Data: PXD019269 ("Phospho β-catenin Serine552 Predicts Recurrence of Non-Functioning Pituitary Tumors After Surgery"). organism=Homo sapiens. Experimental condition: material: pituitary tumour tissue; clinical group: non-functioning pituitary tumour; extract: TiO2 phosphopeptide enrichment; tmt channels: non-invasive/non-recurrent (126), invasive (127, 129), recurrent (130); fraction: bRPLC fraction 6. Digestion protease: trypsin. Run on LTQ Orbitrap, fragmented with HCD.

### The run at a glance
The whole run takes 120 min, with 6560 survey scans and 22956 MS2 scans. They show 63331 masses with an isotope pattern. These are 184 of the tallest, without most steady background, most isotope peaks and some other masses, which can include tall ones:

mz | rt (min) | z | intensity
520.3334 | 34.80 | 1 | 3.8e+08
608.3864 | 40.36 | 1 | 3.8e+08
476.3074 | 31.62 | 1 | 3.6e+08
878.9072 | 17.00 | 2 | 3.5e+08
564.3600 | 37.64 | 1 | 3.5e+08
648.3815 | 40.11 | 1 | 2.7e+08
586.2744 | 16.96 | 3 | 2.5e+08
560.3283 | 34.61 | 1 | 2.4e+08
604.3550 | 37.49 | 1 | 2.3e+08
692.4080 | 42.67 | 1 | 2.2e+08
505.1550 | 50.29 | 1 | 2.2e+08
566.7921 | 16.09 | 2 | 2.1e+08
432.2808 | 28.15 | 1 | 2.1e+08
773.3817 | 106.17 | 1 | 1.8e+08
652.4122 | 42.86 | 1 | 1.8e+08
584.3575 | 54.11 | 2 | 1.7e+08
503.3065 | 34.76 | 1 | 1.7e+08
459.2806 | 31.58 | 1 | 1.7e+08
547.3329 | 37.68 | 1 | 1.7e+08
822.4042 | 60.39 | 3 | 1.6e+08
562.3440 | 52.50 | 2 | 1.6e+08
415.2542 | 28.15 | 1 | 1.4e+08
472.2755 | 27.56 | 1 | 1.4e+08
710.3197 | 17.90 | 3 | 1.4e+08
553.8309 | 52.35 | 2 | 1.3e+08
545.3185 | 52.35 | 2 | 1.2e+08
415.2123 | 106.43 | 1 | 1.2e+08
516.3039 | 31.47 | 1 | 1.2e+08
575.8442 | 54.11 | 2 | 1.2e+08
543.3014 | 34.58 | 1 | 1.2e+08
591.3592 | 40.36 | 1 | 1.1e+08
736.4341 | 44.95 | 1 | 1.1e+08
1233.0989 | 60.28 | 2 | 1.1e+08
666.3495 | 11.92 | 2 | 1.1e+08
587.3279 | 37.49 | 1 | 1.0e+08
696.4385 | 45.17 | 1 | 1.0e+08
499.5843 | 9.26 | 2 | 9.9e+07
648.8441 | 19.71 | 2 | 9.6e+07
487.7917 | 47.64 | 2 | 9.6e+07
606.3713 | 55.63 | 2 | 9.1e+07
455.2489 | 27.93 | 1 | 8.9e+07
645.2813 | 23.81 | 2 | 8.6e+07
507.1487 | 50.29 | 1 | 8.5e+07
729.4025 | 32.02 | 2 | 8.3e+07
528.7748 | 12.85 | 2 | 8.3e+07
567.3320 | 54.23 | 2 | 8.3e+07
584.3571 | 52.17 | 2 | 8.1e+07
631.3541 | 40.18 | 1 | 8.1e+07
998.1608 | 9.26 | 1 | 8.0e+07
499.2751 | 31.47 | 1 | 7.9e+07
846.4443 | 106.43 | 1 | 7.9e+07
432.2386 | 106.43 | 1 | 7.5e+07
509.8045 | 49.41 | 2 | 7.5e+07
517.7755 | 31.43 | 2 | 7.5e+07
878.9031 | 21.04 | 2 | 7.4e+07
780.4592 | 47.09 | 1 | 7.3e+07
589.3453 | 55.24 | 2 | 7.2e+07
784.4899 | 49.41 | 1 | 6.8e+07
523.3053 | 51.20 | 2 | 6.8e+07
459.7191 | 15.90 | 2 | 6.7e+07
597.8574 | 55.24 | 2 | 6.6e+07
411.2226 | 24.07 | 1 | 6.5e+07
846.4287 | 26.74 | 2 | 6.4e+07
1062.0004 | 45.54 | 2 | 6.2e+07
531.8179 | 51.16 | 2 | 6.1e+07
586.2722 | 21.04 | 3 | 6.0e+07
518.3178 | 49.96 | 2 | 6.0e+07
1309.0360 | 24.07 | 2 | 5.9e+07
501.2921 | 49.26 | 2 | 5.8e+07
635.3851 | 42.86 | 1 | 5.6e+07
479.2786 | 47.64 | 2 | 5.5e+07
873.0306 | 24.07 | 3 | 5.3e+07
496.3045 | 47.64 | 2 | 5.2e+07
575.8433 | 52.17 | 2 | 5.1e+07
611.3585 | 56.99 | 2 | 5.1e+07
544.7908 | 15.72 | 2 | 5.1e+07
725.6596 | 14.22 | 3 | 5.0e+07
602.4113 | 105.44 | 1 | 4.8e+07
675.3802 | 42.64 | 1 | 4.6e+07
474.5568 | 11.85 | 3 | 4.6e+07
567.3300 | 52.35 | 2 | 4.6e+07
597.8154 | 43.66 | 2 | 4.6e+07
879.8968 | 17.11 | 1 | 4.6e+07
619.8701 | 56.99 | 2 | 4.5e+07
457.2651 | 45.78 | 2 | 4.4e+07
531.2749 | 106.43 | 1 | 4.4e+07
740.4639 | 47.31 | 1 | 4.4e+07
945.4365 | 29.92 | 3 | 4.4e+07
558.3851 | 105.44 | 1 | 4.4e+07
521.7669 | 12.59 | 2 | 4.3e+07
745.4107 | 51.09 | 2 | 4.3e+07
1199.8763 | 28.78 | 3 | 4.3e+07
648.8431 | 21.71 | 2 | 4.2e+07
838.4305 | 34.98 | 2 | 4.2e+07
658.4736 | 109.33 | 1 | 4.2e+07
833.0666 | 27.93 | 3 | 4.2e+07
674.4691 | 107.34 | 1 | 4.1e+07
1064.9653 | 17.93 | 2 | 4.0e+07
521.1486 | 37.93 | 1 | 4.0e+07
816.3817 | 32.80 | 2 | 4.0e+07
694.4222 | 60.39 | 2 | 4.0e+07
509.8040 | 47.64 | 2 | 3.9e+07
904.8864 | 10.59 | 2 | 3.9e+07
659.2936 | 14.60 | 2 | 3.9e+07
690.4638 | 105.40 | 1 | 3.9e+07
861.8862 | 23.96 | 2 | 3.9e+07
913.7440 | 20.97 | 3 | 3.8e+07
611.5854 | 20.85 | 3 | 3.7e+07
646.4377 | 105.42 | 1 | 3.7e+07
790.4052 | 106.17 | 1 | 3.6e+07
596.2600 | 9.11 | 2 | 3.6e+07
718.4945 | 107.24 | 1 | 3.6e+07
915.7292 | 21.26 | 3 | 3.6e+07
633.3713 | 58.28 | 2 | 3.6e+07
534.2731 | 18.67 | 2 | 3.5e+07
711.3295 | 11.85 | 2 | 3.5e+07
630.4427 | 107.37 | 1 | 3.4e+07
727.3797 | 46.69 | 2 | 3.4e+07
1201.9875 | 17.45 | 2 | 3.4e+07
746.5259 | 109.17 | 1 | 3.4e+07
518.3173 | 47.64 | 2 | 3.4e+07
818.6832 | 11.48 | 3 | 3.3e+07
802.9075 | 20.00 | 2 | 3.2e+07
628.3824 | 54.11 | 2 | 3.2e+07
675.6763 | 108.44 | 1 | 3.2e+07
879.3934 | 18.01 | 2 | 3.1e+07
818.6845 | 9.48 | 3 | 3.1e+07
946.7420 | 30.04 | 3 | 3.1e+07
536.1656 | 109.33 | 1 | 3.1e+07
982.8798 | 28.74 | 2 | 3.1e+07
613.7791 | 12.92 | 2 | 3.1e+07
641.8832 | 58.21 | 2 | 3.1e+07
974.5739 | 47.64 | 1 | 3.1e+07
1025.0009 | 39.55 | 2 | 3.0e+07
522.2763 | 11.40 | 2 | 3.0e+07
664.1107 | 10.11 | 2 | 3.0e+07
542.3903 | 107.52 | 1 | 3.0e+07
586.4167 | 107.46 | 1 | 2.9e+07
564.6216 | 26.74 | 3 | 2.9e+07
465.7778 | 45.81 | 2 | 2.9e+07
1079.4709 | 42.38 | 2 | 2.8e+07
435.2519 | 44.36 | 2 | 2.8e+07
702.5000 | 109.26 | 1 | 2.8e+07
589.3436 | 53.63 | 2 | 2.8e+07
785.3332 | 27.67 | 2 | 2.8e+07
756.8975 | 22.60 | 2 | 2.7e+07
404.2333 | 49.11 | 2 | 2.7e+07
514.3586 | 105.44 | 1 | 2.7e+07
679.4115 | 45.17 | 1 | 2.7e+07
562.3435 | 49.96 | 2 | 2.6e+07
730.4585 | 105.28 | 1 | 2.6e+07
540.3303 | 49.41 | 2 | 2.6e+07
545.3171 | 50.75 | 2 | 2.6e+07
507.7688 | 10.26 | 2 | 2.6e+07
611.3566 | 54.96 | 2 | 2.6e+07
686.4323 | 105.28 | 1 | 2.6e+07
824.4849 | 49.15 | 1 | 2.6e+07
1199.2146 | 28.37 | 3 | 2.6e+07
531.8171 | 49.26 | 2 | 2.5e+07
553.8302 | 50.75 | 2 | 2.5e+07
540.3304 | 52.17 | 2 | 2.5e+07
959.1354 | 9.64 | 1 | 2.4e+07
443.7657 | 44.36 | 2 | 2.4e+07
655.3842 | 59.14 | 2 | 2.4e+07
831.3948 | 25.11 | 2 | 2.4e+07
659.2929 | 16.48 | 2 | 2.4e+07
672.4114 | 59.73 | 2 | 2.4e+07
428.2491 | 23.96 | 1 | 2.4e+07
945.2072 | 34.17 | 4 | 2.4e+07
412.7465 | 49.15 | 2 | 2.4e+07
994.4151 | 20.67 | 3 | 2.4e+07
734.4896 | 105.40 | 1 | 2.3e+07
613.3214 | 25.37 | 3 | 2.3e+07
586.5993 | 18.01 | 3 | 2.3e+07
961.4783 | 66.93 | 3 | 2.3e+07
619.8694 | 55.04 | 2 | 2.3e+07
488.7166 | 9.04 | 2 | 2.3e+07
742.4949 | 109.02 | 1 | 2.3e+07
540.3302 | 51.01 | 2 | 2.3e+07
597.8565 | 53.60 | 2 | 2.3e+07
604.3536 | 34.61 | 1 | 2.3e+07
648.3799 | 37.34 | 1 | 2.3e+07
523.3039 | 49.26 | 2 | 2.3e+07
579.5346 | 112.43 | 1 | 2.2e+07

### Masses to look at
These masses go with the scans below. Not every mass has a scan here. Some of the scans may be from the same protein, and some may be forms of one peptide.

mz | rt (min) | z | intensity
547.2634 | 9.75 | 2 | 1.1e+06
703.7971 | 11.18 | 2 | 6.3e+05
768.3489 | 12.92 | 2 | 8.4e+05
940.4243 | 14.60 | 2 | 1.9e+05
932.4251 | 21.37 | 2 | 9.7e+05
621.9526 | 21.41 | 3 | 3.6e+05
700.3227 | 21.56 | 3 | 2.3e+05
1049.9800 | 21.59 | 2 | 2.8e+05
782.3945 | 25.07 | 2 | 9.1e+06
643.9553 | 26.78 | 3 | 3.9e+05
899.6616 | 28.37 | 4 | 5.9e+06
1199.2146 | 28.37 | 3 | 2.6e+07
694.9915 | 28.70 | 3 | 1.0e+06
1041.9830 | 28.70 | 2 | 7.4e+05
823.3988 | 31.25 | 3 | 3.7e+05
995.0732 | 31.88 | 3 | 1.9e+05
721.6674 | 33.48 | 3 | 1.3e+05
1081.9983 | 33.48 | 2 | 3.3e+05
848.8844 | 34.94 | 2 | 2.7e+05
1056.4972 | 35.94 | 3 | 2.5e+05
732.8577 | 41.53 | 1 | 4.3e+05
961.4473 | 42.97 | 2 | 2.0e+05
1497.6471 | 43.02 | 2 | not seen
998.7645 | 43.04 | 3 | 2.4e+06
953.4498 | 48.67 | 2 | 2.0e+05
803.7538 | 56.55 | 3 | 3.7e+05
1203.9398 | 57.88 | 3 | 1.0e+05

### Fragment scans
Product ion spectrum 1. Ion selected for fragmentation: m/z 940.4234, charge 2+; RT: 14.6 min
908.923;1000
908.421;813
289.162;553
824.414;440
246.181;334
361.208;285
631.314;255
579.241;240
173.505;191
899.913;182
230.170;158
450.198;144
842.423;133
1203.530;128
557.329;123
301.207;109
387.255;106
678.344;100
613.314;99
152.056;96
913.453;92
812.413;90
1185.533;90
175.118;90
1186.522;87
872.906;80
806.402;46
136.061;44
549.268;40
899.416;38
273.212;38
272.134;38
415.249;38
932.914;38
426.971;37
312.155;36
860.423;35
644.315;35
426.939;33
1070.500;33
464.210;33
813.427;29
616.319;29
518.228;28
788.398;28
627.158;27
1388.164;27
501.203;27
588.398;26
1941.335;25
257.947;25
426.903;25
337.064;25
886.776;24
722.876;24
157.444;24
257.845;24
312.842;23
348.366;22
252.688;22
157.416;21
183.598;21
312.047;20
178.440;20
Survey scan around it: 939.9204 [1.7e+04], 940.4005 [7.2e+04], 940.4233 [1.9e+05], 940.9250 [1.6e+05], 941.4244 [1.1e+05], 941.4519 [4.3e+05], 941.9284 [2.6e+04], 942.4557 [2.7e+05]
Assignments: 175.118 y1, 230.170 intact tag, 272.134 y2-17, 273.212 a1, 289.162 y2, 301.207 b1, 387.255 a2, 415.249 b2, 501.203 y4-17, 518.228 y4, 613.314 b4-64, 631.314 y5, 908.421 parent-64^2+, 908.923 parent-64^2+ M+1, 1070.500 b9-64, 1185.533 b10-64, 1203.530 y11
Putative peptide: [+229.1629]-ANM[+15.9949]DNGNATDINDNR
Posterior probability: 99%
Also possible: none
From: Kinesin heavy chain isoform 5A (KIF5A, Q12840)

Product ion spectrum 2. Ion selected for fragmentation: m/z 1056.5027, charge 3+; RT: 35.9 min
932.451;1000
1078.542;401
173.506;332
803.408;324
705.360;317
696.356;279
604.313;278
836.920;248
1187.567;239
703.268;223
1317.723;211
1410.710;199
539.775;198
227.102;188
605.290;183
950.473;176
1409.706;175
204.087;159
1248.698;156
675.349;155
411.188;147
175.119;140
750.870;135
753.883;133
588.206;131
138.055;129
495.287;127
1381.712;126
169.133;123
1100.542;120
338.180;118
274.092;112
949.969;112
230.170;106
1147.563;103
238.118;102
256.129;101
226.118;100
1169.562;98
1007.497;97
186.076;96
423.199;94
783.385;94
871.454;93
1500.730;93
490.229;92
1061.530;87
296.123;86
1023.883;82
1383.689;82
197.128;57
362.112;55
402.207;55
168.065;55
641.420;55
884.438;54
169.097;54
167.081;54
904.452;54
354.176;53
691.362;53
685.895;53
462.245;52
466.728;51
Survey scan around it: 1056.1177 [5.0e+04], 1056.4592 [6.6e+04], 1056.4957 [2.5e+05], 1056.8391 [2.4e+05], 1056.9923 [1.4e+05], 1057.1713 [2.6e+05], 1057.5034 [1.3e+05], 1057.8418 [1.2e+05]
Assignments: 169.097 internal PA, 169.133 internal PV-28, 175.119 y1, 197.128 internal PV, 226.118 internal PQ, 227.102 internal EP, 230.170 intact tag, 238.118 internal PAS-18, 256.129 internal PAS, 354.176 internal PQQ, 362.112 internal S[+79.9663]PP, 423.199 internal TSPH, 462.245 y3, 539.775 y9^2+, 604.313 b4, 675.349 b5, 696.356 y5, 750.870 y13-98^2+, 783.385 y6, 803.408 b6, 884.438 y7, 904.452 a7, 932.451 b7, 1078.542 y9, 1100.542 b9, 1147.563 y10-98, 1169.562 b10-18, 1187.567 b10, 1383.689 b12, 1500.730 y13-98
Putative peptide: [+229.1629]-TSADAQEPASPVVSPQQS[+79.9663]PPTSPHTWR
Posterior probability: 99%
Also possible: none
From: RalBP1-associated Eps domain-containing protein 1 (REPS1, Q96D71)

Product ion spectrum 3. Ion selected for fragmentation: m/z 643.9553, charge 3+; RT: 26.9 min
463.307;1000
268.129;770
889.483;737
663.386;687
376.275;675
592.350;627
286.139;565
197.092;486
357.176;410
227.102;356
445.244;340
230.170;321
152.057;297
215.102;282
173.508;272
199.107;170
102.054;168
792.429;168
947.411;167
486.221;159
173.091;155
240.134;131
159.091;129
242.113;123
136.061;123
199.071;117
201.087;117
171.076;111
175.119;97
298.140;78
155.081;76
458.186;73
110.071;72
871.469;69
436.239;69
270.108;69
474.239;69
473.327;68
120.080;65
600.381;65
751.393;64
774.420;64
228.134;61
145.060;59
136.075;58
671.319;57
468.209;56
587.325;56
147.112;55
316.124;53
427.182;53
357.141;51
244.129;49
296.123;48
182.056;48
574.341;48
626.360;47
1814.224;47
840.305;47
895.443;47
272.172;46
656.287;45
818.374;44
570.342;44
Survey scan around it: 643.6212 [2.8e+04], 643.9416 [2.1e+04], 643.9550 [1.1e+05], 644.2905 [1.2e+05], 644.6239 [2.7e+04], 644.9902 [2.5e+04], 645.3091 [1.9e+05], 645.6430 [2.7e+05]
Assignments: 102.054 imm. E, 155.081 internal TA-18, 173.091 internal TA, 197.092 b2-18, 199.107 internal EP-28, 201.087 internal AE, 215.102 b2, 227.102 internal EP, 230.170 intact tag, 244.129 internal TAA, 268.129 b3-18, 286.139 b3, 298.140 internal PEA, 357.176 b4, 376.275 y1, 427.182 internal EPEA, 436.239 y6-18^2+, 445.244 y6^2+, 463.307 y2, 468.209 b5-18, 486.221 b5, 574.341 y3-18, 592.350 y3, 656.287 b7-18, 663.386 y4, 774.420 y5-18, 792.429 y5, 871.469 y6-18, 889.483 y6
Putative peptide: [+42.0106]-ATAAETSAS[+79.9663]EPEAESK[+229.1629]
Posterior probability: 45%
Also possible: [+42.0106]-ATAAETS[+79.9663]ASEPEAESK[+229.1629] - 35%; [+42.0106]-ATAAET[+79.9663]SASEPEAESK[+229.1629] - 20%
These differ only in where the modification sits.
From: Spliceosome associated factor 3, U4/U6 recycling protein (SART3, Q15020)

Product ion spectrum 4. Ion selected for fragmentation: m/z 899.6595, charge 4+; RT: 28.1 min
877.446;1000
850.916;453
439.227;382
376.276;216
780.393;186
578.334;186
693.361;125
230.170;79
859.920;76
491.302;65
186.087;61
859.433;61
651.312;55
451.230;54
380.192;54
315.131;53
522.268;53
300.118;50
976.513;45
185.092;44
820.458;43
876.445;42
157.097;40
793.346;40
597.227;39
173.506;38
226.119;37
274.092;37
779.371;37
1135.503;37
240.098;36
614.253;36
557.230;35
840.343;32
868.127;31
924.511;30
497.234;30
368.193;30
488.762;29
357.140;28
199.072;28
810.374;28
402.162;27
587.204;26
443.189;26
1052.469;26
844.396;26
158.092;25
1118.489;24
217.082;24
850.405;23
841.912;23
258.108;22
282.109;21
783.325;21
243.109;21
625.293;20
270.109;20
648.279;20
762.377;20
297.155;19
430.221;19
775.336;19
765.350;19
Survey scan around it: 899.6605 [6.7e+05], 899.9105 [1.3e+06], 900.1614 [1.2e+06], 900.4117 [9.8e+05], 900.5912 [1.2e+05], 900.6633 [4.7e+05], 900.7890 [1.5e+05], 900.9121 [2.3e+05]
Assignments: 157.097 internal PS-28, 158.092 a2, 185.092 internal PS, 186.087 b2, 199.072 internal TD-18, 217.082 internal TD, 226.119 internal PQ, 230.170 intact tag, 240.098 internal EQ-18, 243.109 internal QN, 258.108 internal EQ, 282.109 internal PSD-18, 297.155 internal PQA, 300.118 internal PSD, 315.131 b3, 368.193 internal NGPV, 376.276 y1, 380.192 internal PGPQ, 402.162 internal QGTD, 430.221 y6-18^2+, 439.227 y6^2+, 443.189 b4, 451.230 internal PGPQA, 488.762 y7^2+, 491.302 y2, 497.234 internal PVDGQ, 522.268 internal PGPQAA, 557.230 b5, 578.334 y3, 597.227 b6-17, 614.253 b6, 625.293 internal PQAAEQ, 693.361 y4, 762.377 y5-18, 780.393 y5, 793.346 b8-17, 810.374 b8, 859.433 y6-18, 877.446 y6, 976.513 y7
Putative peptide: NAEQNGPVDGQGDNPGPQAAEQGTDTAVPSDSDK[+229.1629]
Posterior probability: 90%
Also possible: none
From: Heat shock 70 kDa protein 4 (HSPA4, P34932)

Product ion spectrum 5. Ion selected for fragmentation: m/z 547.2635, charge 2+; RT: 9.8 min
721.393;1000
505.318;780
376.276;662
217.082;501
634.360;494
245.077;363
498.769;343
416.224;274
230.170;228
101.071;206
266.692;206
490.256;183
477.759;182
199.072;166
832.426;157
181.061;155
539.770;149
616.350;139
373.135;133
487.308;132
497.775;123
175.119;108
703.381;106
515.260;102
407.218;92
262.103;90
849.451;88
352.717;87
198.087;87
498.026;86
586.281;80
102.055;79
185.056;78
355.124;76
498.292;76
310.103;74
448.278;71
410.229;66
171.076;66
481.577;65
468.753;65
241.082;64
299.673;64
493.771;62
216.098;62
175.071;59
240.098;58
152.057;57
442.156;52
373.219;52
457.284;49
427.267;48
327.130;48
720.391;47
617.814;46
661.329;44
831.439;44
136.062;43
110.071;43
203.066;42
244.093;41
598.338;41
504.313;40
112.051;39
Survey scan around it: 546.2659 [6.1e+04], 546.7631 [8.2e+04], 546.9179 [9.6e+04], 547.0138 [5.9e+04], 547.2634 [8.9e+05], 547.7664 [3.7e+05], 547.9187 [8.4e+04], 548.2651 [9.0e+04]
Assignments: 101.071 imm. Q, 102.055 imm. E, 198.087 internal QS-18, 216.098 internal QS, 217.082 a2, 230.170 intact tag, 245.077 b2, 355.124 b3-18, 373.135 b3, 376.276 y1, 416.224 y5-18^2+, 442.156 b4-18, 487.308 y2-18, 505.318 y2, 616.350 y3-18, 634.360 y3, 703.381 y4-18, 721.393 y4, 831.439 y5-18, 832.426 y5-17, 849.451 y5
Putative peptide: DEQSEEK[+229.1629]
Posterior probability: 98%
Also possible: none
From: Myosin-9 (MYH9, P35579)

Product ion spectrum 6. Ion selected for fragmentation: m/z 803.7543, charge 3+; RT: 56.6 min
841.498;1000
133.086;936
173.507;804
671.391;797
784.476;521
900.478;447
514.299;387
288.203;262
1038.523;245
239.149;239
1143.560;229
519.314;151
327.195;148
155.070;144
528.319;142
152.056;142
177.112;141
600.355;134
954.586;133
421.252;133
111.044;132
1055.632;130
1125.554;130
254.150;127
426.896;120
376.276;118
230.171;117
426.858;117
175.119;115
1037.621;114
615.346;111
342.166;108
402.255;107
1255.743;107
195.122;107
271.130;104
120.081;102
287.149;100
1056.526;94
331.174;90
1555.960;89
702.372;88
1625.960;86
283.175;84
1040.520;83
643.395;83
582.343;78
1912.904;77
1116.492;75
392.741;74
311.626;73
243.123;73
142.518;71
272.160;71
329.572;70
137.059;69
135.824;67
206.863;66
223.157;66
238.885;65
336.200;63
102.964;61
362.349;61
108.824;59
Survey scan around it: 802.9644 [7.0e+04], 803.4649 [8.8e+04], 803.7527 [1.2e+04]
Assignments: 175.119 y1, 230.171 intact tag, 254.150 internal GIT-18, 272.160 internal GIT, 288.203 y2, 402.255 b2, 514.299 y4, 582.343 b4-18, 600.355 b4, 615.346 y5, 643.395 a5, 671.391 b5, 702.372 y6, 784.476 b6, 841.498 b7, 900.478 y8, 954.586 b8, 1037.621 b9-18, 1055.632 b9, 1056.526 y10-98, 1143.560 y11-98, 1255.743 b11
Putative peptide: [+229.1629]-TAPTALGITLSSS[+79.9663]PTSTPELR
Posterior probability: 85%
Also possible: [+229.1629]-TAPTALGITLSS[+79.9663]SPTSTPELR - 15%
These differ only in where the modification sits.
From: Multiple PDZ domain protein (MPDZ, O75970)

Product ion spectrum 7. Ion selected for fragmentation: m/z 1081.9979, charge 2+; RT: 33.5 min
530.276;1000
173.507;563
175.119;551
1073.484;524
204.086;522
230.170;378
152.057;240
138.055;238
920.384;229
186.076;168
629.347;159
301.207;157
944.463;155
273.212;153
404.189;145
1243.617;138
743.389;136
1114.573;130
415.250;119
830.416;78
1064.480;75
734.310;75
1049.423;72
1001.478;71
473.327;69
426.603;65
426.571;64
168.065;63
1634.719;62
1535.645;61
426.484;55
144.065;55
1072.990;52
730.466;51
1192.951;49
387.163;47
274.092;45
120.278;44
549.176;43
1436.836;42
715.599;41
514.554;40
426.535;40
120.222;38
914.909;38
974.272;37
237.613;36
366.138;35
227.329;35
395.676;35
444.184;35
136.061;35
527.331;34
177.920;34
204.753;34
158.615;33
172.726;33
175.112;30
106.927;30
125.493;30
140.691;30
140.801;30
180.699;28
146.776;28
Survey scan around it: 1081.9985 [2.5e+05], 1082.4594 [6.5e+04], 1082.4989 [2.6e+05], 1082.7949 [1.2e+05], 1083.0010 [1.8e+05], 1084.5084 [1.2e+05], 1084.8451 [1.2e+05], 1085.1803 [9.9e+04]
Assignments: 175.119 y1, 230.170 intact tag, 273.212 a1, 301.207 b1, 387.163 y3-17, 404.189 y3, 415.250 b2, 530.276 b3, 629.347 b4, 734.310 y6, 743.389 b5, 830.416 b6, 920.384 y7, 944.463 b7, 1001.478 b8, 1049.423 y8, 1072.990 parent-18^2+, 1073.484 parent-17^2+, 1114.573 b9, 1243.617 b10
Putative peptide: [+229.1629]-ANDVNSNGIEWSNENDR
Posterior probability: 99%
Also possible: none
From: cGMP-inhibited 3',5'-cyclic phosphodiesterase 3B (PDE3B, Q13370)

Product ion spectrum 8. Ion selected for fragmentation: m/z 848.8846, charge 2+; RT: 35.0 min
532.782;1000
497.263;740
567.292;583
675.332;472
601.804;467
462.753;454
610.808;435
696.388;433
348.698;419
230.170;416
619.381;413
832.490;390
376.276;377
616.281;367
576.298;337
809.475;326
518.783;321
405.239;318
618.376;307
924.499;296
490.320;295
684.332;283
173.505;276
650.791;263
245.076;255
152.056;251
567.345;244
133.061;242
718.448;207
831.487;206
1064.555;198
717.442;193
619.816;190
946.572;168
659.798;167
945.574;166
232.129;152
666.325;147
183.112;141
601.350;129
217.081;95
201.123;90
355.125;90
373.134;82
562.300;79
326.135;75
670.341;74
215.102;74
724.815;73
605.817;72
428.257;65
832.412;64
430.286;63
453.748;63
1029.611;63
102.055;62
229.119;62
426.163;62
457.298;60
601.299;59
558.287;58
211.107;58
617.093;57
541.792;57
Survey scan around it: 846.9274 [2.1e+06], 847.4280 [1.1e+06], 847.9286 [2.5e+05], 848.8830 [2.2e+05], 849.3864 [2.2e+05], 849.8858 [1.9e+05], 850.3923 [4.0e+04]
Assignments: 102.055 imm. E, 133.061 y1, 215.102 y2-17, 230.170 intact tag, 232.129 y2, 430.286 b2, 453.748 b6-18^2+, 462.753 b6^2+, 497.263 b7-98^2+, 532.782 b8-98^2+, 567.345 b3, 576.298 b9-98^2+, 616.281 b9-18^2+, 619.816 b10-98^2+, 659.798 b10-18^2+, 684.332 b11-98^2+, 696.388 b4, 809.475 b5, 924.499 b6, 1064.555 b8-98
Putative peptide: [+229.1629]-ISHELDS[+79.9663]ASSEVN
Posterior probability: 95%
Also possible: none
From: Osteopontin (SPP1, P10451)

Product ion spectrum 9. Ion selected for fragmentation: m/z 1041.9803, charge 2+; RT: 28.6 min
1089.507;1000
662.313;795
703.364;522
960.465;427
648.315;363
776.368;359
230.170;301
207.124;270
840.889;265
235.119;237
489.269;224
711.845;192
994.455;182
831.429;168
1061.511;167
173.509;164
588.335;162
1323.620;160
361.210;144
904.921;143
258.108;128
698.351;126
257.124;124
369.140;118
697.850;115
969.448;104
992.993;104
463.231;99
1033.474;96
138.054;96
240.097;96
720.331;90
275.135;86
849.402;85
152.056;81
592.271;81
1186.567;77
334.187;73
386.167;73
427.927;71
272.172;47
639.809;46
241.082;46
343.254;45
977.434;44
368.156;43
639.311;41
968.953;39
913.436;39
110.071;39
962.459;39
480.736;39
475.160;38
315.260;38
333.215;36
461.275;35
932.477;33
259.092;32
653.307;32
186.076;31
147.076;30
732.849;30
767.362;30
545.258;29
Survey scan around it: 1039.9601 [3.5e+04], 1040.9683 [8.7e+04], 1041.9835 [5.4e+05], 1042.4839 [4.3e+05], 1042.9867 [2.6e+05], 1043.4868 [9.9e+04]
Assignments: 110.071 imm. H, 147.076 y1, 207.124 internal PH-28, 230.170 intact tag, 235.119 internal PH, 241.082 internal EE-18, 257.124 y2-18, 258.108 y2-17, 259.092 internal EE, 275.135 y2, 333.215 a1, 334.187 internal PHV, 361.210 b1, 386.167 y3-17, 461.275 a2, 463.231 internal EPHV, 489.269 b2, 588.335 b3, 592.271 internal PHVEE, 653.307 b9-18^2+, 662.313 b9^2+, 703.364 b4, 711.845 b10^2+, 720.331 internal PHVEEQ, 767.362 b11-18^2+, 776.368 b11^2+, 831.429 b5, 840.889 b12^2+, 904.921 b13^2+, 960.465 b6, 968.953 b14^2+, 977.434 y8-17, 994.455 y8, 1033.474 parent-17^2+, 1061.511 a7, 1089.507 b7, 1186.567 b8, 1323.620 b9
Putative peptide: [+229.1629]-MQVDQEEPHVEEQQQ
Posterior probability: 99%
Also possible: none
From: Heat shock 70 kDa protein 4 (HSPA4, P34932)

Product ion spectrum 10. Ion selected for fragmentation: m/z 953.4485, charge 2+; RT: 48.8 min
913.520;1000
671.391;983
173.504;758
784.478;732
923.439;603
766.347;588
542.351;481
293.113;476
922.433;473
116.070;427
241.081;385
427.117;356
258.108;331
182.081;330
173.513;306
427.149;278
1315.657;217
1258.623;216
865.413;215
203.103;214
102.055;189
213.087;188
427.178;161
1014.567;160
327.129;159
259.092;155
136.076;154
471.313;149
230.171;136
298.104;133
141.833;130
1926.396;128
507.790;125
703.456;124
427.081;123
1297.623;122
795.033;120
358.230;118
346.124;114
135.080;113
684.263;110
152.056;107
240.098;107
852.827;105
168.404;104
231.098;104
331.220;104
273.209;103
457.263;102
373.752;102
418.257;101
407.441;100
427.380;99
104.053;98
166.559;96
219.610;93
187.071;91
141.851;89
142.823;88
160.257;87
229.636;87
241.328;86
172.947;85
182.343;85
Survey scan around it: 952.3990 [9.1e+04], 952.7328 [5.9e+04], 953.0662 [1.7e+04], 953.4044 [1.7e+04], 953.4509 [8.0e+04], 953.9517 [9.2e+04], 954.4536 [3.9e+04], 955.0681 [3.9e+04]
Assignments: 102.055 imm. E, 104.053 imm. M, 116.070 y1, 203.103 y2, 230.171 intact tag, 346.124 internal TED, 358.230 b1, 471.313 b2, 542.351 b3, 671.391 b4, 784.478 b5, 913.520 b6, 1014.567 b7, 1315.657 b10
Putative peptide: [+229.1629]-QLAELETEDGMQESP
Posterior probability: 99%
Also possible: none
From: Myotubularin-related protein 9 (MTMR9, Q96QG7)

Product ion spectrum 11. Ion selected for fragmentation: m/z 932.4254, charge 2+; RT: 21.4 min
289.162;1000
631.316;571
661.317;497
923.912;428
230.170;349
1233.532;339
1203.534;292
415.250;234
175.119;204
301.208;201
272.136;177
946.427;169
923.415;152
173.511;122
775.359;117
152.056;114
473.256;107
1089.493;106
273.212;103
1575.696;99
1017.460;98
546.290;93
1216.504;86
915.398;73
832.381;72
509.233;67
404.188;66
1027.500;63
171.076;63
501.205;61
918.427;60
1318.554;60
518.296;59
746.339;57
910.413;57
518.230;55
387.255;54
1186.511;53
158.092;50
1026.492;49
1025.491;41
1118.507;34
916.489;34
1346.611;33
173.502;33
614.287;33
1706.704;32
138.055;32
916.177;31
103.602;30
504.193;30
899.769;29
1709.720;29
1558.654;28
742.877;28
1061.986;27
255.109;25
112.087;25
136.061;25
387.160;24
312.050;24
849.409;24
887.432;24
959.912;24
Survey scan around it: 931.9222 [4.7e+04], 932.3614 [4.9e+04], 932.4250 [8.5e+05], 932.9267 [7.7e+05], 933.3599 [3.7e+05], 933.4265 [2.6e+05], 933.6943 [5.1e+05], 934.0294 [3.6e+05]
Against scan 1, the neutral mass is about 16.00 Da lighter. Recurring here: scan 1's b1, b2, y1, y2, y4, y5 and y11.
Assignments: 112.087 imm. R-17, 158.092 y1-17, 175.119 y1, 230.170 intact tag, 272.136 y2-17, 273.212 a1, 289.162 y2, 301.208 b1, 387.160 y3-17, 387.255 a2, 404.188 y3, 415.250 b2, 501.205 y4-17, 518.230 y4, 518.296 a3, 546.290 b3, 614.287 y5-17, 631.316 y5, 661.317 b4, 746.339 y6, 775.359 b5, 832.381 b6, 918.427 y8, 923.415 parent-18^2+, 923.912 parent-17^2+, 946.427 b7, 1017.460 b8, 1089.493 y10, 1118.507 b9, 1186.511 y11-17, 1203.534 y11, 1216.504 b10-17, 1233.532 b10, 1318.554 y12, 1346.611 b11, 1558.654 b13-17, 1575.696 b13
Putative peptide: [+229.1629]-ANMDNGNATDINDNR
Posterior probability: 99%
Also possible: none
From: Kinesin heavy chain isoform 5A (KIF5A, Q12840)

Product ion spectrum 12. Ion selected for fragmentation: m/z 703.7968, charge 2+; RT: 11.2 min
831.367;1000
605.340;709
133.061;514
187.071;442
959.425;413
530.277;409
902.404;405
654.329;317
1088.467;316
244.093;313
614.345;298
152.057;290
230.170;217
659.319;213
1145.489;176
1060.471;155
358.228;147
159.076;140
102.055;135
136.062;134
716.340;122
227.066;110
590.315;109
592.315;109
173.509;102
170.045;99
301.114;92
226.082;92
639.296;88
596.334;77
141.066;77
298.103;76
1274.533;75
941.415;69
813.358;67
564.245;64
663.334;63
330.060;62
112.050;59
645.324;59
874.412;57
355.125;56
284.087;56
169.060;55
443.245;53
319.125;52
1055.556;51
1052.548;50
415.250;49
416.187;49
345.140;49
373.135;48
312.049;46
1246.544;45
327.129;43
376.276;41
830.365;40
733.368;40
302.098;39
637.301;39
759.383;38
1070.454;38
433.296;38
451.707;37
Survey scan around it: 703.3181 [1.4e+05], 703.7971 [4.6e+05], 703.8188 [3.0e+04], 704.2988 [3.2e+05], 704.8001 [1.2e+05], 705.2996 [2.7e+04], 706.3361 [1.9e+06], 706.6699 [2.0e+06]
Assignments: 102.055 imm. E, 133.061 y1, 159.076 internal EG-28, 169.060 internal EG-18, 187.071 internal EG, 230.170 intact tag, 244.093 y2-18, 301.114 y3-18, 302.098 y3-17, 319.125 y3, 358.228 b1, 373.135 internal EGDA, 415.250 b2, 530.277 b3, 659.319 b4, 716.340 b5, 813.358 b6-18, 831.367 b6, 874.412 a7, 902.404 b7, 941.415 b8-18, 959.425 b8, 1060.471 a9, 1070.454 b9-18, 1088.467 b9, 1145.489 b10, 1246.544 a11, 1274.533 b11
Putative peptide: [+229.1629]-QGDEGDAGEGEN
Posterior probability: 99%
Also possible: none
From: 14-3-3 protein beta/alpha (YWHAB, P31946)

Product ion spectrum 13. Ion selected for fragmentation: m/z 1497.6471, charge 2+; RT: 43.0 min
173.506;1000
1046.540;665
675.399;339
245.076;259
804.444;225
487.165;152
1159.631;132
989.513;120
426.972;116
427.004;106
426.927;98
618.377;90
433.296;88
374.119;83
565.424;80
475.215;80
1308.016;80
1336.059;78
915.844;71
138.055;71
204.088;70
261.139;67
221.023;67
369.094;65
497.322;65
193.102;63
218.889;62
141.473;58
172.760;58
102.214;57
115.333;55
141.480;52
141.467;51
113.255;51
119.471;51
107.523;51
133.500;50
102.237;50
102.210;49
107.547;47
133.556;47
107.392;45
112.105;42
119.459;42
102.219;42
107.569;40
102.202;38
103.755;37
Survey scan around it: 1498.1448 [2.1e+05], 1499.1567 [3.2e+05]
Assignments: 374.119 internal DEE, 433.296 y2, 475.215 internal PTFE, 487.165 b4, 618.377 y4, 675.399 y5, 804.444 y6, 989.513 y9, 1046.540 y10, 1159.631 y11
Putative peptide: [+42.0106]-ADEEEDPTFEEENEEIGGGAEGGQGK[+229.1629]
Posterior probability: 90%
Also possible: none
From: Transcription initiation factor TFIID subunit 13 (TAF13, Q15543)

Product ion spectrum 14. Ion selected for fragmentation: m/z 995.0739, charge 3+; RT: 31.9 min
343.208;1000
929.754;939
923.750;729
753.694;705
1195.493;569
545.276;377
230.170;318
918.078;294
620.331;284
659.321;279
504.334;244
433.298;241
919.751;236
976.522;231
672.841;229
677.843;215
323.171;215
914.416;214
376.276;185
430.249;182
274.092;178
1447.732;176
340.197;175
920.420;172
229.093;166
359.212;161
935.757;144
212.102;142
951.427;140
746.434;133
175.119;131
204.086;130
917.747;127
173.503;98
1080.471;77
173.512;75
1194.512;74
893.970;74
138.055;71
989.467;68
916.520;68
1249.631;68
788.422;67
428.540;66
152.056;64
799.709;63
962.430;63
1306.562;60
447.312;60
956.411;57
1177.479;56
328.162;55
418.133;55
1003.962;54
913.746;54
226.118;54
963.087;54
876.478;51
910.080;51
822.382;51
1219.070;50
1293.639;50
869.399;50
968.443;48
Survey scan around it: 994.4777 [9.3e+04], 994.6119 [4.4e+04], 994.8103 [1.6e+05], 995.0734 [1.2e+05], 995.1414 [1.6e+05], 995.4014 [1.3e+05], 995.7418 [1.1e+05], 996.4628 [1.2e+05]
Assignments: -
Putative peptide: no confident match

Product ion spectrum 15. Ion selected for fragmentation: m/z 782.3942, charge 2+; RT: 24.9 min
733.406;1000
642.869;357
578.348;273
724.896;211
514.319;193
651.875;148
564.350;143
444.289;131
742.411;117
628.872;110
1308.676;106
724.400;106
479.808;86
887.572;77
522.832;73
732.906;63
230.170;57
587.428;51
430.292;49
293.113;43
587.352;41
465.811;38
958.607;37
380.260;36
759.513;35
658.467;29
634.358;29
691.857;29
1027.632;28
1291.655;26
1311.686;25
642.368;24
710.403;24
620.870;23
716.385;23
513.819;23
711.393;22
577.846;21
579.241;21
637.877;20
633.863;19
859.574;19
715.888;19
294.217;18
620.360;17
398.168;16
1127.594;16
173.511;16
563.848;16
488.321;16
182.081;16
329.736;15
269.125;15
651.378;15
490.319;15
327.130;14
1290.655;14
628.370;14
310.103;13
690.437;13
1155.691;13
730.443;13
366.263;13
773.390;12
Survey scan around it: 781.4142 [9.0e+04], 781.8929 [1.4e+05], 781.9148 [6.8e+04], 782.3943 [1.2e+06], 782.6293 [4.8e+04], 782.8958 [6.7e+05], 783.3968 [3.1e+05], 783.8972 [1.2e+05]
Assignments: 182.081 y1, 230.170 intact tag, 293.113 y2-18, 444.289 b4^2+, 479.808 b5^2+, 514.319 b6-98^2+, 578.348 b7-98^2+, 579.241 y5-98, 587.428 b1, 642.869 b8-98^2+, 658.467 b2, 691.857 b8^2+, 733.406 parent-98^2+, 759.513 b3, 773.390 parent-18^2+, 859.574 a4, 887.572 b4, 958.607 b5, 1027.632 b6-98, 1155.691 b7-98
Putative peptide: [+229.1629]-K[+229.1629]ATQAS[+79.9663]QEY
Posterior probability: 98%
Also possible: none
From: Histone H2AX (H2AX, P16104)

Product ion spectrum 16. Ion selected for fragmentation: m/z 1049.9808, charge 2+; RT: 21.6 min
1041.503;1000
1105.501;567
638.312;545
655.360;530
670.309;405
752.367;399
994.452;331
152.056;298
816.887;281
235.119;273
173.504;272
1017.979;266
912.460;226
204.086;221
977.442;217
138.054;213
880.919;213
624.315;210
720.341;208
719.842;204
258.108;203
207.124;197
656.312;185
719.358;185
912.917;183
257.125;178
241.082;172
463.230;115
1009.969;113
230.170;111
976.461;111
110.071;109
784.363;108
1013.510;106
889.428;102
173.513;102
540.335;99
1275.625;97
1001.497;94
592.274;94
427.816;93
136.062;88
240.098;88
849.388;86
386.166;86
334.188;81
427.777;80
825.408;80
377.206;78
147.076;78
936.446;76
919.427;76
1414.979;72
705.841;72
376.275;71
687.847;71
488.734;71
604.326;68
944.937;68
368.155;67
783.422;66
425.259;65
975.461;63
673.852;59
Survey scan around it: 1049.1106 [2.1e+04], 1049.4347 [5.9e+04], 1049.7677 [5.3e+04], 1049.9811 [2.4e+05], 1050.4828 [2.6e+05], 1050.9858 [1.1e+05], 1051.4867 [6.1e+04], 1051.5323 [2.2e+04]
Relative to scan 9, the neutral mass is about 16.00 Da heavier. The peaks in common include scan 9's y1 and y8. Shifted by that mass: that scan's b1 to 377.206, b3 to 604.326, b4 to 719.358, b6 to 976.461, b7 to 1105.501.
Assignments: 110.071 imm. H, 147.076 y1, 230.170 intact tag, 257.125 y2-18, 258.108 y2-17, 334.188 internal PHV, 377.206 b1, 386.166 y3-17, 463.230 internal EPHV, 488.734 y8-18^2+, 540.335 b3-64, 592.274 internal PHVEE, 604.326 b3, 655.360 b4-64, 670.309 b9^2+, 719.358 b4, 719.842 b10^2+, 720.341 b10^2+ M+1, 783.422 b5-64, 784.363 b11^2+, 912.460 b6-64, 912.917 b13^2+, 976.461 b6, 977.442 y8-17, 994.452 y8, 1017.979 parent-64^2+, 1041.503 b7-64, 1105.501 b7
Putative peptide: [+229.1629]-M[+15.9949]QVDQEEPHVEEQQQ
Posterior probability: 99%
Also possible: none
From: Heat shock 70 kDa protein 4 (HSPA4, P34932)

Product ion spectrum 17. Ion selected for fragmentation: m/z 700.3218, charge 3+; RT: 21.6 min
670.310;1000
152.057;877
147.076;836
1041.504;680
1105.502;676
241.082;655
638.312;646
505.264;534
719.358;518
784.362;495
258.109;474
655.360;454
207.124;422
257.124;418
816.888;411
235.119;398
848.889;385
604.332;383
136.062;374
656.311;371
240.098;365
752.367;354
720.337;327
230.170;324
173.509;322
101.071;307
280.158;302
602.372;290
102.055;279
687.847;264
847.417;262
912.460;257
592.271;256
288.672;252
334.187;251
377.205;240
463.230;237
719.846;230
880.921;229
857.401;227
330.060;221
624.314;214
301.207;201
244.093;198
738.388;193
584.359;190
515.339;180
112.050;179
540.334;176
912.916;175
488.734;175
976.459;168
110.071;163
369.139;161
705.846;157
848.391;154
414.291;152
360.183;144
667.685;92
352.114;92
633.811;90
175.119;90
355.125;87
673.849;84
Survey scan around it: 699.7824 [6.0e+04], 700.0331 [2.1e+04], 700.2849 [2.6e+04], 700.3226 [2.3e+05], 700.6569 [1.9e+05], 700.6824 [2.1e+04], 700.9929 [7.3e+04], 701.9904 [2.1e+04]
The same neutral mass as scan 16, in a different charge state and at about the same time. Recurring here: scan 16's b4, b6, b7, b9^2+, b10^2+, b11^2+, b13^2+ and y1.
Assignments: 101.071 imm. Q, 102.055 imm. E, 110.071 imm. H, 147.076 y1, 230.170 intact tag, 257.124 y2-18, 258.109 y2-17, 334.187 internal PHV, 377.205 b1, 463.230 internal EPHV, 505.264 b2, 540.334 b3-64, 592.271 internal PHVEE, 604.332 b3, 655.360 b4-64, 670.310 b9^2+, 719.358 b4, 719.846 b10^2+, 784.362 b11^2+, 847.417 b5, 848.889 b12^2+, 912.460 b6-64, 912.916 b13^2+, 976.459 b6, 1041.504 b7-64, 1105.502 b7
Putative peptide: [+229.1629]-M[+15.9949]QVDQEEPHVEEQQQ
Posterior probability: 99%
Also possible: none
From: Heat shock 70 kDa protein 4 (HSPA4, P34932)

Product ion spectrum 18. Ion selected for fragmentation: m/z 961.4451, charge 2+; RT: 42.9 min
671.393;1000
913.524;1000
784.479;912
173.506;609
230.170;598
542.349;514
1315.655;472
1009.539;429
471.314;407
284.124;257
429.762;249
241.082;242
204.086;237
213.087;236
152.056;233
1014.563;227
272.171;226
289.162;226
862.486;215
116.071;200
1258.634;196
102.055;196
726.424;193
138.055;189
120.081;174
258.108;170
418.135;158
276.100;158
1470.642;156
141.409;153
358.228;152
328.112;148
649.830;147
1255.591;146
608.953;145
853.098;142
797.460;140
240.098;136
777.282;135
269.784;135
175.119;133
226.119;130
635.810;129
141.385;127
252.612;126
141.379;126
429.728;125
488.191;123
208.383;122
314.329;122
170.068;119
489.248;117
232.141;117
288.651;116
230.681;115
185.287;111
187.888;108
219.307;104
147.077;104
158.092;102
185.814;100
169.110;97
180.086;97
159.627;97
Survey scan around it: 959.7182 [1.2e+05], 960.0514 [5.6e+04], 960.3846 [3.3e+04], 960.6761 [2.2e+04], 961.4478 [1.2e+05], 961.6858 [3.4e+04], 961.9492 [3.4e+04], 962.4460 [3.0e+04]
Compared with scan 10, the neutral mass is about 15.99 Da heavier. Recurring here: scan 10's b2, b3, b4, b5, b6, b7, b10 and y1.
Assignments: 102.055 imm. E, 116.071 y1, 230.170 intact tag, 358.228 b1, 471.314 b2, 542.349 b3, 671.393 b4, 784.479 b5, 913.524 b6, 1014.563 b7, 1258.634 b9, 1315.655 b10
Putative peptide: [+229.1629]-QLAELETEDGM[+15.9949]QESP
Posterior probability: 99%
Also possible: none
From: Myotubularin-related protein 9 (MTMR9, Q96QG7)

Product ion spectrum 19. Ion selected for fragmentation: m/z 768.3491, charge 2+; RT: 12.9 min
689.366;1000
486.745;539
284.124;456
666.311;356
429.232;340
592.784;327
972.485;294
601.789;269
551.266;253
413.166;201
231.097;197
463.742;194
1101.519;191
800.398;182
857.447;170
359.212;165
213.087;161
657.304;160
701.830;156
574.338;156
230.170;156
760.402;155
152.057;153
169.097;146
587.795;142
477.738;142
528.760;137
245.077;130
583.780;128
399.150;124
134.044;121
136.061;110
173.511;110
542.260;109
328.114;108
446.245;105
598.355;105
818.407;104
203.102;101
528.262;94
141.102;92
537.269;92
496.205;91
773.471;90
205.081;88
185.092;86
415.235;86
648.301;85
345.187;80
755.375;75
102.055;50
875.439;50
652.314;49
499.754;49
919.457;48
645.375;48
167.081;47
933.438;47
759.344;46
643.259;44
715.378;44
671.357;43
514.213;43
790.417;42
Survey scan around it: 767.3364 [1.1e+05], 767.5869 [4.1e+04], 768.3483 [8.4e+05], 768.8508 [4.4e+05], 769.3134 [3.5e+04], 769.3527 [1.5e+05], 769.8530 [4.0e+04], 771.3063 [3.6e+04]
Assignments: 102.055 a1, 134.044 y1, 141.102 internal PA-28, 169.097 internal PA, 185.092 internal DP-28, 203.102 internal ET-28, 205.081 y2, 213.087 internal DP, 230.170 intact tag, 231.097 internal ET, 245.077 internal DE, 284.124 internal DPA, 399.150 internal DPAD, 413.166 internal PADE, 429.232 b6^2+, 477.738 b7-18^2+, 486.745 b7^2+, 514.213 internal PADET, 542.260 b8-18^2+, 551.266 b8^2+, 574.338 b3, 592.784 b9-18^2+, 601.789 b9^2+, 643.259 internal PADETE, 657.304 b10-18^2+, 666.311 b10^2+, 671.357 b4-18, 689.366 b4, 701.830 b11^2+, 759.344 parent-18^2+, 972.485 b7, 1101.519 b8
Putative peptide: ESK[+229.1629]DPADETEAD
Posterior probability: 99%
Also possible: none
From: Stathmin (STMN1, P16949)

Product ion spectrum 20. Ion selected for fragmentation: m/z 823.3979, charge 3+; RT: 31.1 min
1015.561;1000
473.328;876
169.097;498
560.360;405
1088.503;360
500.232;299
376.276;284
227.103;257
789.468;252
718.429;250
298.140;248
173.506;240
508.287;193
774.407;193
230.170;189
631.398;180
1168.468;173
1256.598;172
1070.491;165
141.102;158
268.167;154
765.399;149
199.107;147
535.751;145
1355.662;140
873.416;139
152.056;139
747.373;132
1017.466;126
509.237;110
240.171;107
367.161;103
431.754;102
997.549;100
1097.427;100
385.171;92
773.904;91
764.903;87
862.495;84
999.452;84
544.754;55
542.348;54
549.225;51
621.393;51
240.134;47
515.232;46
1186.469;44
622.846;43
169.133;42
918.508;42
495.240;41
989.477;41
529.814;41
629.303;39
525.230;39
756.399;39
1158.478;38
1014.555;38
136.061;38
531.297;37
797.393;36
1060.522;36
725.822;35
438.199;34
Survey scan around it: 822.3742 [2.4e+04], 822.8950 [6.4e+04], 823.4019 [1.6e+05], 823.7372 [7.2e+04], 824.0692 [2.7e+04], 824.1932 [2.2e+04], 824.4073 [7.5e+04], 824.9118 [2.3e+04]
Assignments: 141.102 internal AP-28, 169.097 internal AP, 199.107 internal PE-28, 227.103 internal PE, 230.170 intact tag, 240.134 internal APA, 268.167 internal PAV, 298.140 internal PEA, 376.276 y1, 385.171 internal PEAS, 473.328 y2, 508.287 y8^2+, 531.297 b3, 542.348 y3-18, 560.360 y3, 631.398 y4, 718.429 y5, 747.373 b5, 789.468 y6, 873.416 b7-98, 918.508 y7, 997.549 y8-18, 1015.561 y8, 1017.466 b9-98, 1088.503 b10-98, 1097.427 b9-18, 1168.468 b10-18, 1256.598 b12-98, 1355.662 b13-98
Putative peptide: [+229.1629]-AETSEGS[+79.9663]GSAPAVPEASASPK[+229.1629]
Posterior probability: 85%
Also possible: none
From: Methyl-CpG-binding protein 2 (MECP2, P51608)

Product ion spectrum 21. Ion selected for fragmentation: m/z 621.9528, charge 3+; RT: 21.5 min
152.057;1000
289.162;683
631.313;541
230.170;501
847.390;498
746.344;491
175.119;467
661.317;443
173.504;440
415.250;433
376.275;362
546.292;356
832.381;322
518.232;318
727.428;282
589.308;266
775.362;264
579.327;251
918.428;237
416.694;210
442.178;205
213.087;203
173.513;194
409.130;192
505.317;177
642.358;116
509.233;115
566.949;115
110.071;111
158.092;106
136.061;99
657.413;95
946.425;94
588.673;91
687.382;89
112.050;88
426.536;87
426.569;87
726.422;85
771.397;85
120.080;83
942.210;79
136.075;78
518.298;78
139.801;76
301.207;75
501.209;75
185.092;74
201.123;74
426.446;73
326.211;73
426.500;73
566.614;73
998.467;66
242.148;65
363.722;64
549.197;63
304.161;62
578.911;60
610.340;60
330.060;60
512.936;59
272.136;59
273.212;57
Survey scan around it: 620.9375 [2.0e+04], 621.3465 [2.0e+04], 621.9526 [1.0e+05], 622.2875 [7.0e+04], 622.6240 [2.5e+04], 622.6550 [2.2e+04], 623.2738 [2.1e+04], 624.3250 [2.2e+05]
The same neutral mass as scan 11, in a different charge state and at about the same time. The peaks in common include that scan's b6, b7, y1, y2, y4, y5, y6 and y8.
Assignments: 158.092 y1-17, 175.119 y1, 230.170 intact tag, 272.136 y2-17, 273.212 a1, 289.162 y2, 301.207 b1, 415.250 b2, 501.209 y4-17, 518.232 y4, 518.298 a3, 546.292 b3, 631.313 y5, 661.317 b4, 746.344 y6, 775.362 b5, 832.381 b6, 847.390 y7, 918.428 y8, 946.425 b7
Putative peptide: [+229.1629]-ANMDNGNATDINDNR
Posterior probability: 99%
Also possible: none
From: Kinesin heavy chain isoform 5A (KIF5A, Q12840)

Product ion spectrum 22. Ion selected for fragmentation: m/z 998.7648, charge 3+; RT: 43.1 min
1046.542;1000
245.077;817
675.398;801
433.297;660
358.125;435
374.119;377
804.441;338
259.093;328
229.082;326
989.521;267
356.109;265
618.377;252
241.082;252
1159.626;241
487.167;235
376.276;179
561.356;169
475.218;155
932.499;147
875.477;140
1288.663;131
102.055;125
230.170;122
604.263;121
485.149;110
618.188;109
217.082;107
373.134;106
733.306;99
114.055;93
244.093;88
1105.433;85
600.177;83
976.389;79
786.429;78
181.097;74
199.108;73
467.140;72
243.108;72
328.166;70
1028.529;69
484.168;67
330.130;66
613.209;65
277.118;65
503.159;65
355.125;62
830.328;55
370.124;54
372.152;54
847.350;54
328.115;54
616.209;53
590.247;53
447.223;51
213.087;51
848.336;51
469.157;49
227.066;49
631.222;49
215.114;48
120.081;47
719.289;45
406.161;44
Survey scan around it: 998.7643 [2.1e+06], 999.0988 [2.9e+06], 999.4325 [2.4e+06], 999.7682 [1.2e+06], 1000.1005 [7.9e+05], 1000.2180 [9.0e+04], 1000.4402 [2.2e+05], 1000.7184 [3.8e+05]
The same neutral mass as scan 13, in a different charge state and at about the same time. Shared peaks include scan 13's b4, y2, y4, y5, y6, y9, y10 and y11.
Assignments: 102.055 imm. E, 114.055 b1, 120.081 imm. F, 181.097 internal PT-18, 199.108 internal PT, 213.087 internal DP, 217.082 internal DE-28, 227.066 internal DE-18, 229.082 b2, 230.170 intact tag, 241.082 internal EE-18, 243.108 internal GGQ, 244.093 internal EN, 245.077 internal DE, 259.093 internal EE, 277.118 internal FE, 330.130 a3, 355.125 internal EEN-18, 356.109 internal DEE-18, 358.125 b3, 372.152 internal EGGQ, 373.134 internal EEN, 374.119 internal DEE, 376.276 y1, 406.161 internal FEE, 433.297 y2, 469.157 b4-18, 475.218 internal PTFE, 487.167 b4, 503.159 internal DEEE, 561.356 y3, 604.263 internal PTFEE, 616.209 b5, 618.377 y4, 675.398 y5, 733.306 internal PTFEEE, 786.429 y6-18, 804.441 y6, 875.477 y7, 932.499 y8, 989.521 y9, 1028.529 y10-18, 1046.542 y10, 1159.626 y11, 1288.663 y12
Putative peptide: [+42.0106]-ADEEEDPTFEEENEEIGGGAEGGQGK[+229.1629]
Posterior probability: 99%
Also possible: none
From: Transcription initiation factor TFIID subunit 13 (TAF13, Q15543)

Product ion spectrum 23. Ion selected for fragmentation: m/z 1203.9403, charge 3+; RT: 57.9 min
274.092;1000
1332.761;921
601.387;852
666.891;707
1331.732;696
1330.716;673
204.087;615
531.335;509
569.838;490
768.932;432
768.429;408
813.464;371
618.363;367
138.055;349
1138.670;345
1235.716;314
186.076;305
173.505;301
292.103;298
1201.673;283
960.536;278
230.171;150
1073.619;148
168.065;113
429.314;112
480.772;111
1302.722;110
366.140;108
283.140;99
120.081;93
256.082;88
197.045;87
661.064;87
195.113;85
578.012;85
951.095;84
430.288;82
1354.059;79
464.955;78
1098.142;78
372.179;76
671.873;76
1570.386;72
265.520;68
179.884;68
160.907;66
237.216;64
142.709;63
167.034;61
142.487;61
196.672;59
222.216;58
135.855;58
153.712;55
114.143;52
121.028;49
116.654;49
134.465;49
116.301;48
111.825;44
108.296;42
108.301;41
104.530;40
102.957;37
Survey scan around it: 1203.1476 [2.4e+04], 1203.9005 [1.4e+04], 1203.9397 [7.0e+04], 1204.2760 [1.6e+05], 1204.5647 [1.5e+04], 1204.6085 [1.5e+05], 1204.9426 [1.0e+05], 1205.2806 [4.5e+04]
Assignments: 120.081 imm. F, 138.055 HexNAc fragment oxonium, 168.065 HexNAc-2H2O oxonium, 186.076 HexNAc-H2O oxonium, 195.113 internal PP, 204.087 HexNAc oxonium, 230.171 intact tag, 274.092 NeuAc-H2O oxonium, 283.140 internal PGQ, 292.103 NeuAc oxonium, 366.140 HexHexNAc oxonium, 430.288 b2, 531.335 b3, 569.838 y8^2+, 601.387 y3, 618.363 y9^2+, 666.891 y10^2+, 813.464 b6, 960.536 b7, 1073.619 b8, 1138.670 y8, 1201.673 b9, 1235.716 y9, 1302.722 a10, 1330.716 b10, 1331.732 Y0^2+, 1332.761 y10
Putative peptide: [+229.1629]-SLTPGQFLQEPPPPTLEPQK[+229.1629] + O-linked sugar of composition HexNAc1Hex1NeuAc2 (+947.323 Da) (site open)
Posterior probability: 90%
Also possible: none
From: UDP-GlcNAc:betaGal beta-1,3-N-acetylglucosaminyltransferase 7 (B3GNT7, Q8NFL0)

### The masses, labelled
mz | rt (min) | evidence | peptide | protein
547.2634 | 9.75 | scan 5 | DEQSEEK[+229.1629] | MYH9
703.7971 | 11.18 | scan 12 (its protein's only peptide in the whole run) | [+229.1629]-QGDEGDAGEGEN | YWHAB (rests on one peptide)
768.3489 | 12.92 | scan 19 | ESK[+229.1629]DPADETEAD | STMN1
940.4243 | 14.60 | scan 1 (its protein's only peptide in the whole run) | [+229.1629]-ANM[+15.9949]DNGNATDINDNR | KIF5A (rests on one peptide)
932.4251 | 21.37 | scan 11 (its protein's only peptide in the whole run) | [+229.1629]-ANMDNGNATDINDNR | KIF5A (rests on one peptide)
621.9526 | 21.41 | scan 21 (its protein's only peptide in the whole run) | [+229.1629]-ANMDNGNATDINDNR | KIF5A (rests on one peptide)
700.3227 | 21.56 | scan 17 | [+229.1629]-M[+15.9949]QVDQEEPHVEEQQQ | HSPA4
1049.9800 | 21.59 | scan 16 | [+229.1629]-M[+15.9949]QVDQEEPHVEEQQQ | HSPA4
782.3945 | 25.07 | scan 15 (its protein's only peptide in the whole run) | [+229.1629]-K[+229.1629]ATQAS[+79.9663]QEY | H2AX (rests on one peptide)
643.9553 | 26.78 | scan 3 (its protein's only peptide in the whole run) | [+42.0106]-ATAAETSAS[+79.9663]EPEAESK[+229.1629] (site uncertain) | SART3 (rests on one peptide)
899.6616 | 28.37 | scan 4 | NAEQNGPVDGQGDNPGPQAAEQGTDTAVPSDSDK[+229.1629] | HSPA4
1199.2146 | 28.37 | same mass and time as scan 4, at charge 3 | NAEQNGPVDGQGDNPGPQAAEQGTDTAVPSDSDK[+229.1629] | HSPA4
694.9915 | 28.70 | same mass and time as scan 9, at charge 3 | [+229.1629]-MQVDQEEPHVEEQQQ | HSPA4
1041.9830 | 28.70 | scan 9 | [+229.1629]-MQVDQEEPHVEEQQQ | HSPA4
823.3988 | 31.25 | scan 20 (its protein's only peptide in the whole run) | [+229.1629]-AETSEGS[+79.9663]GSAPAVPEASASPK[+229.1629] | MECP2 (rests on one peptide)
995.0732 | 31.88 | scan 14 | unknown | -
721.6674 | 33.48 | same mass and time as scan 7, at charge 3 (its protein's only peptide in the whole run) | [+229.1629]-ANDVNSNGIEWSNENDR | PDE3B (rests on one peptide)
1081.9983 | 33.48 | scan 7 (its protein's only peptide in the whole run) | [+229.1629]-ANDVNSNGIEWSNENDR | PDE3B (rests on one peptide)
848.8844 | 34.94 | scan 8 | [+229.1629]-ISHELDS[+79.9663]ASSEVN | SPP1
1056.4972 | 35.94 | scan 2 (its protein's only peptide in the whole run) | [+229.1629]-TSADAQEPASPVVSPQQS[+79.9663]PPTSPHTWR | REPS1 (rests on one peptide)
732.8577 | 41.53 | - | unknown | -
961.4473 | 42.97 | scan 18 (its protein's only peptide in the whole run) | [+229.1629]-QLAELETEDGM[+15.9949]QESP | MTMR9 (rests on one peptide)
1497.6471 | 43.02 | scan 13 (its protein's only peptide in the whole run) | [+42.0106]-ADEEEDPTFEEENEEIGGGAEGGQGK[+229.1629] | TAF13 (rests on one peptide)
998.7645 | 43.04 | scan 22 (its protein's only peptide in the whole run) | [+42.0106]-ADEEEDPTFEEENEEIGGGAEGGQGK[+229.1629] | TAF13 (rests on one peptide)
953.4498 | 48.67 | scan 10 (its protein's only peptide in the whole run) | [+229.1629]-QLAELETEDGMQESP | MTMR9 (rests on one peptide)
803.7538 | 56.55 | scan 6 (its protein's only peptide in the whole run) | [+229.1629]-TAPTALGITLSSS[+79.9663]PTSTPELR (site uncertain) | MPDZ (rests on one peptide)
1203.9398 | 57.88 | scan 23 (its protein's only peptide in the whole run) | [+229.1629]-SLTPGQFLQEPPPPTLEPQK[+229.1629], carrying O-linked sugar of composition HexNAc1Hex1NeuAc2 (+947.323 Da) at an undetermined site | B3GNT7 (rests on one peptide)

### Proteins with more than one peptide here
- Scans 4, 9, 16 and 17: 2 peptides of Heat shock 70 kDa protein 4 (HSPA4, P34932). These scans cover residues 522-536 and 799-832 of its 840 residues.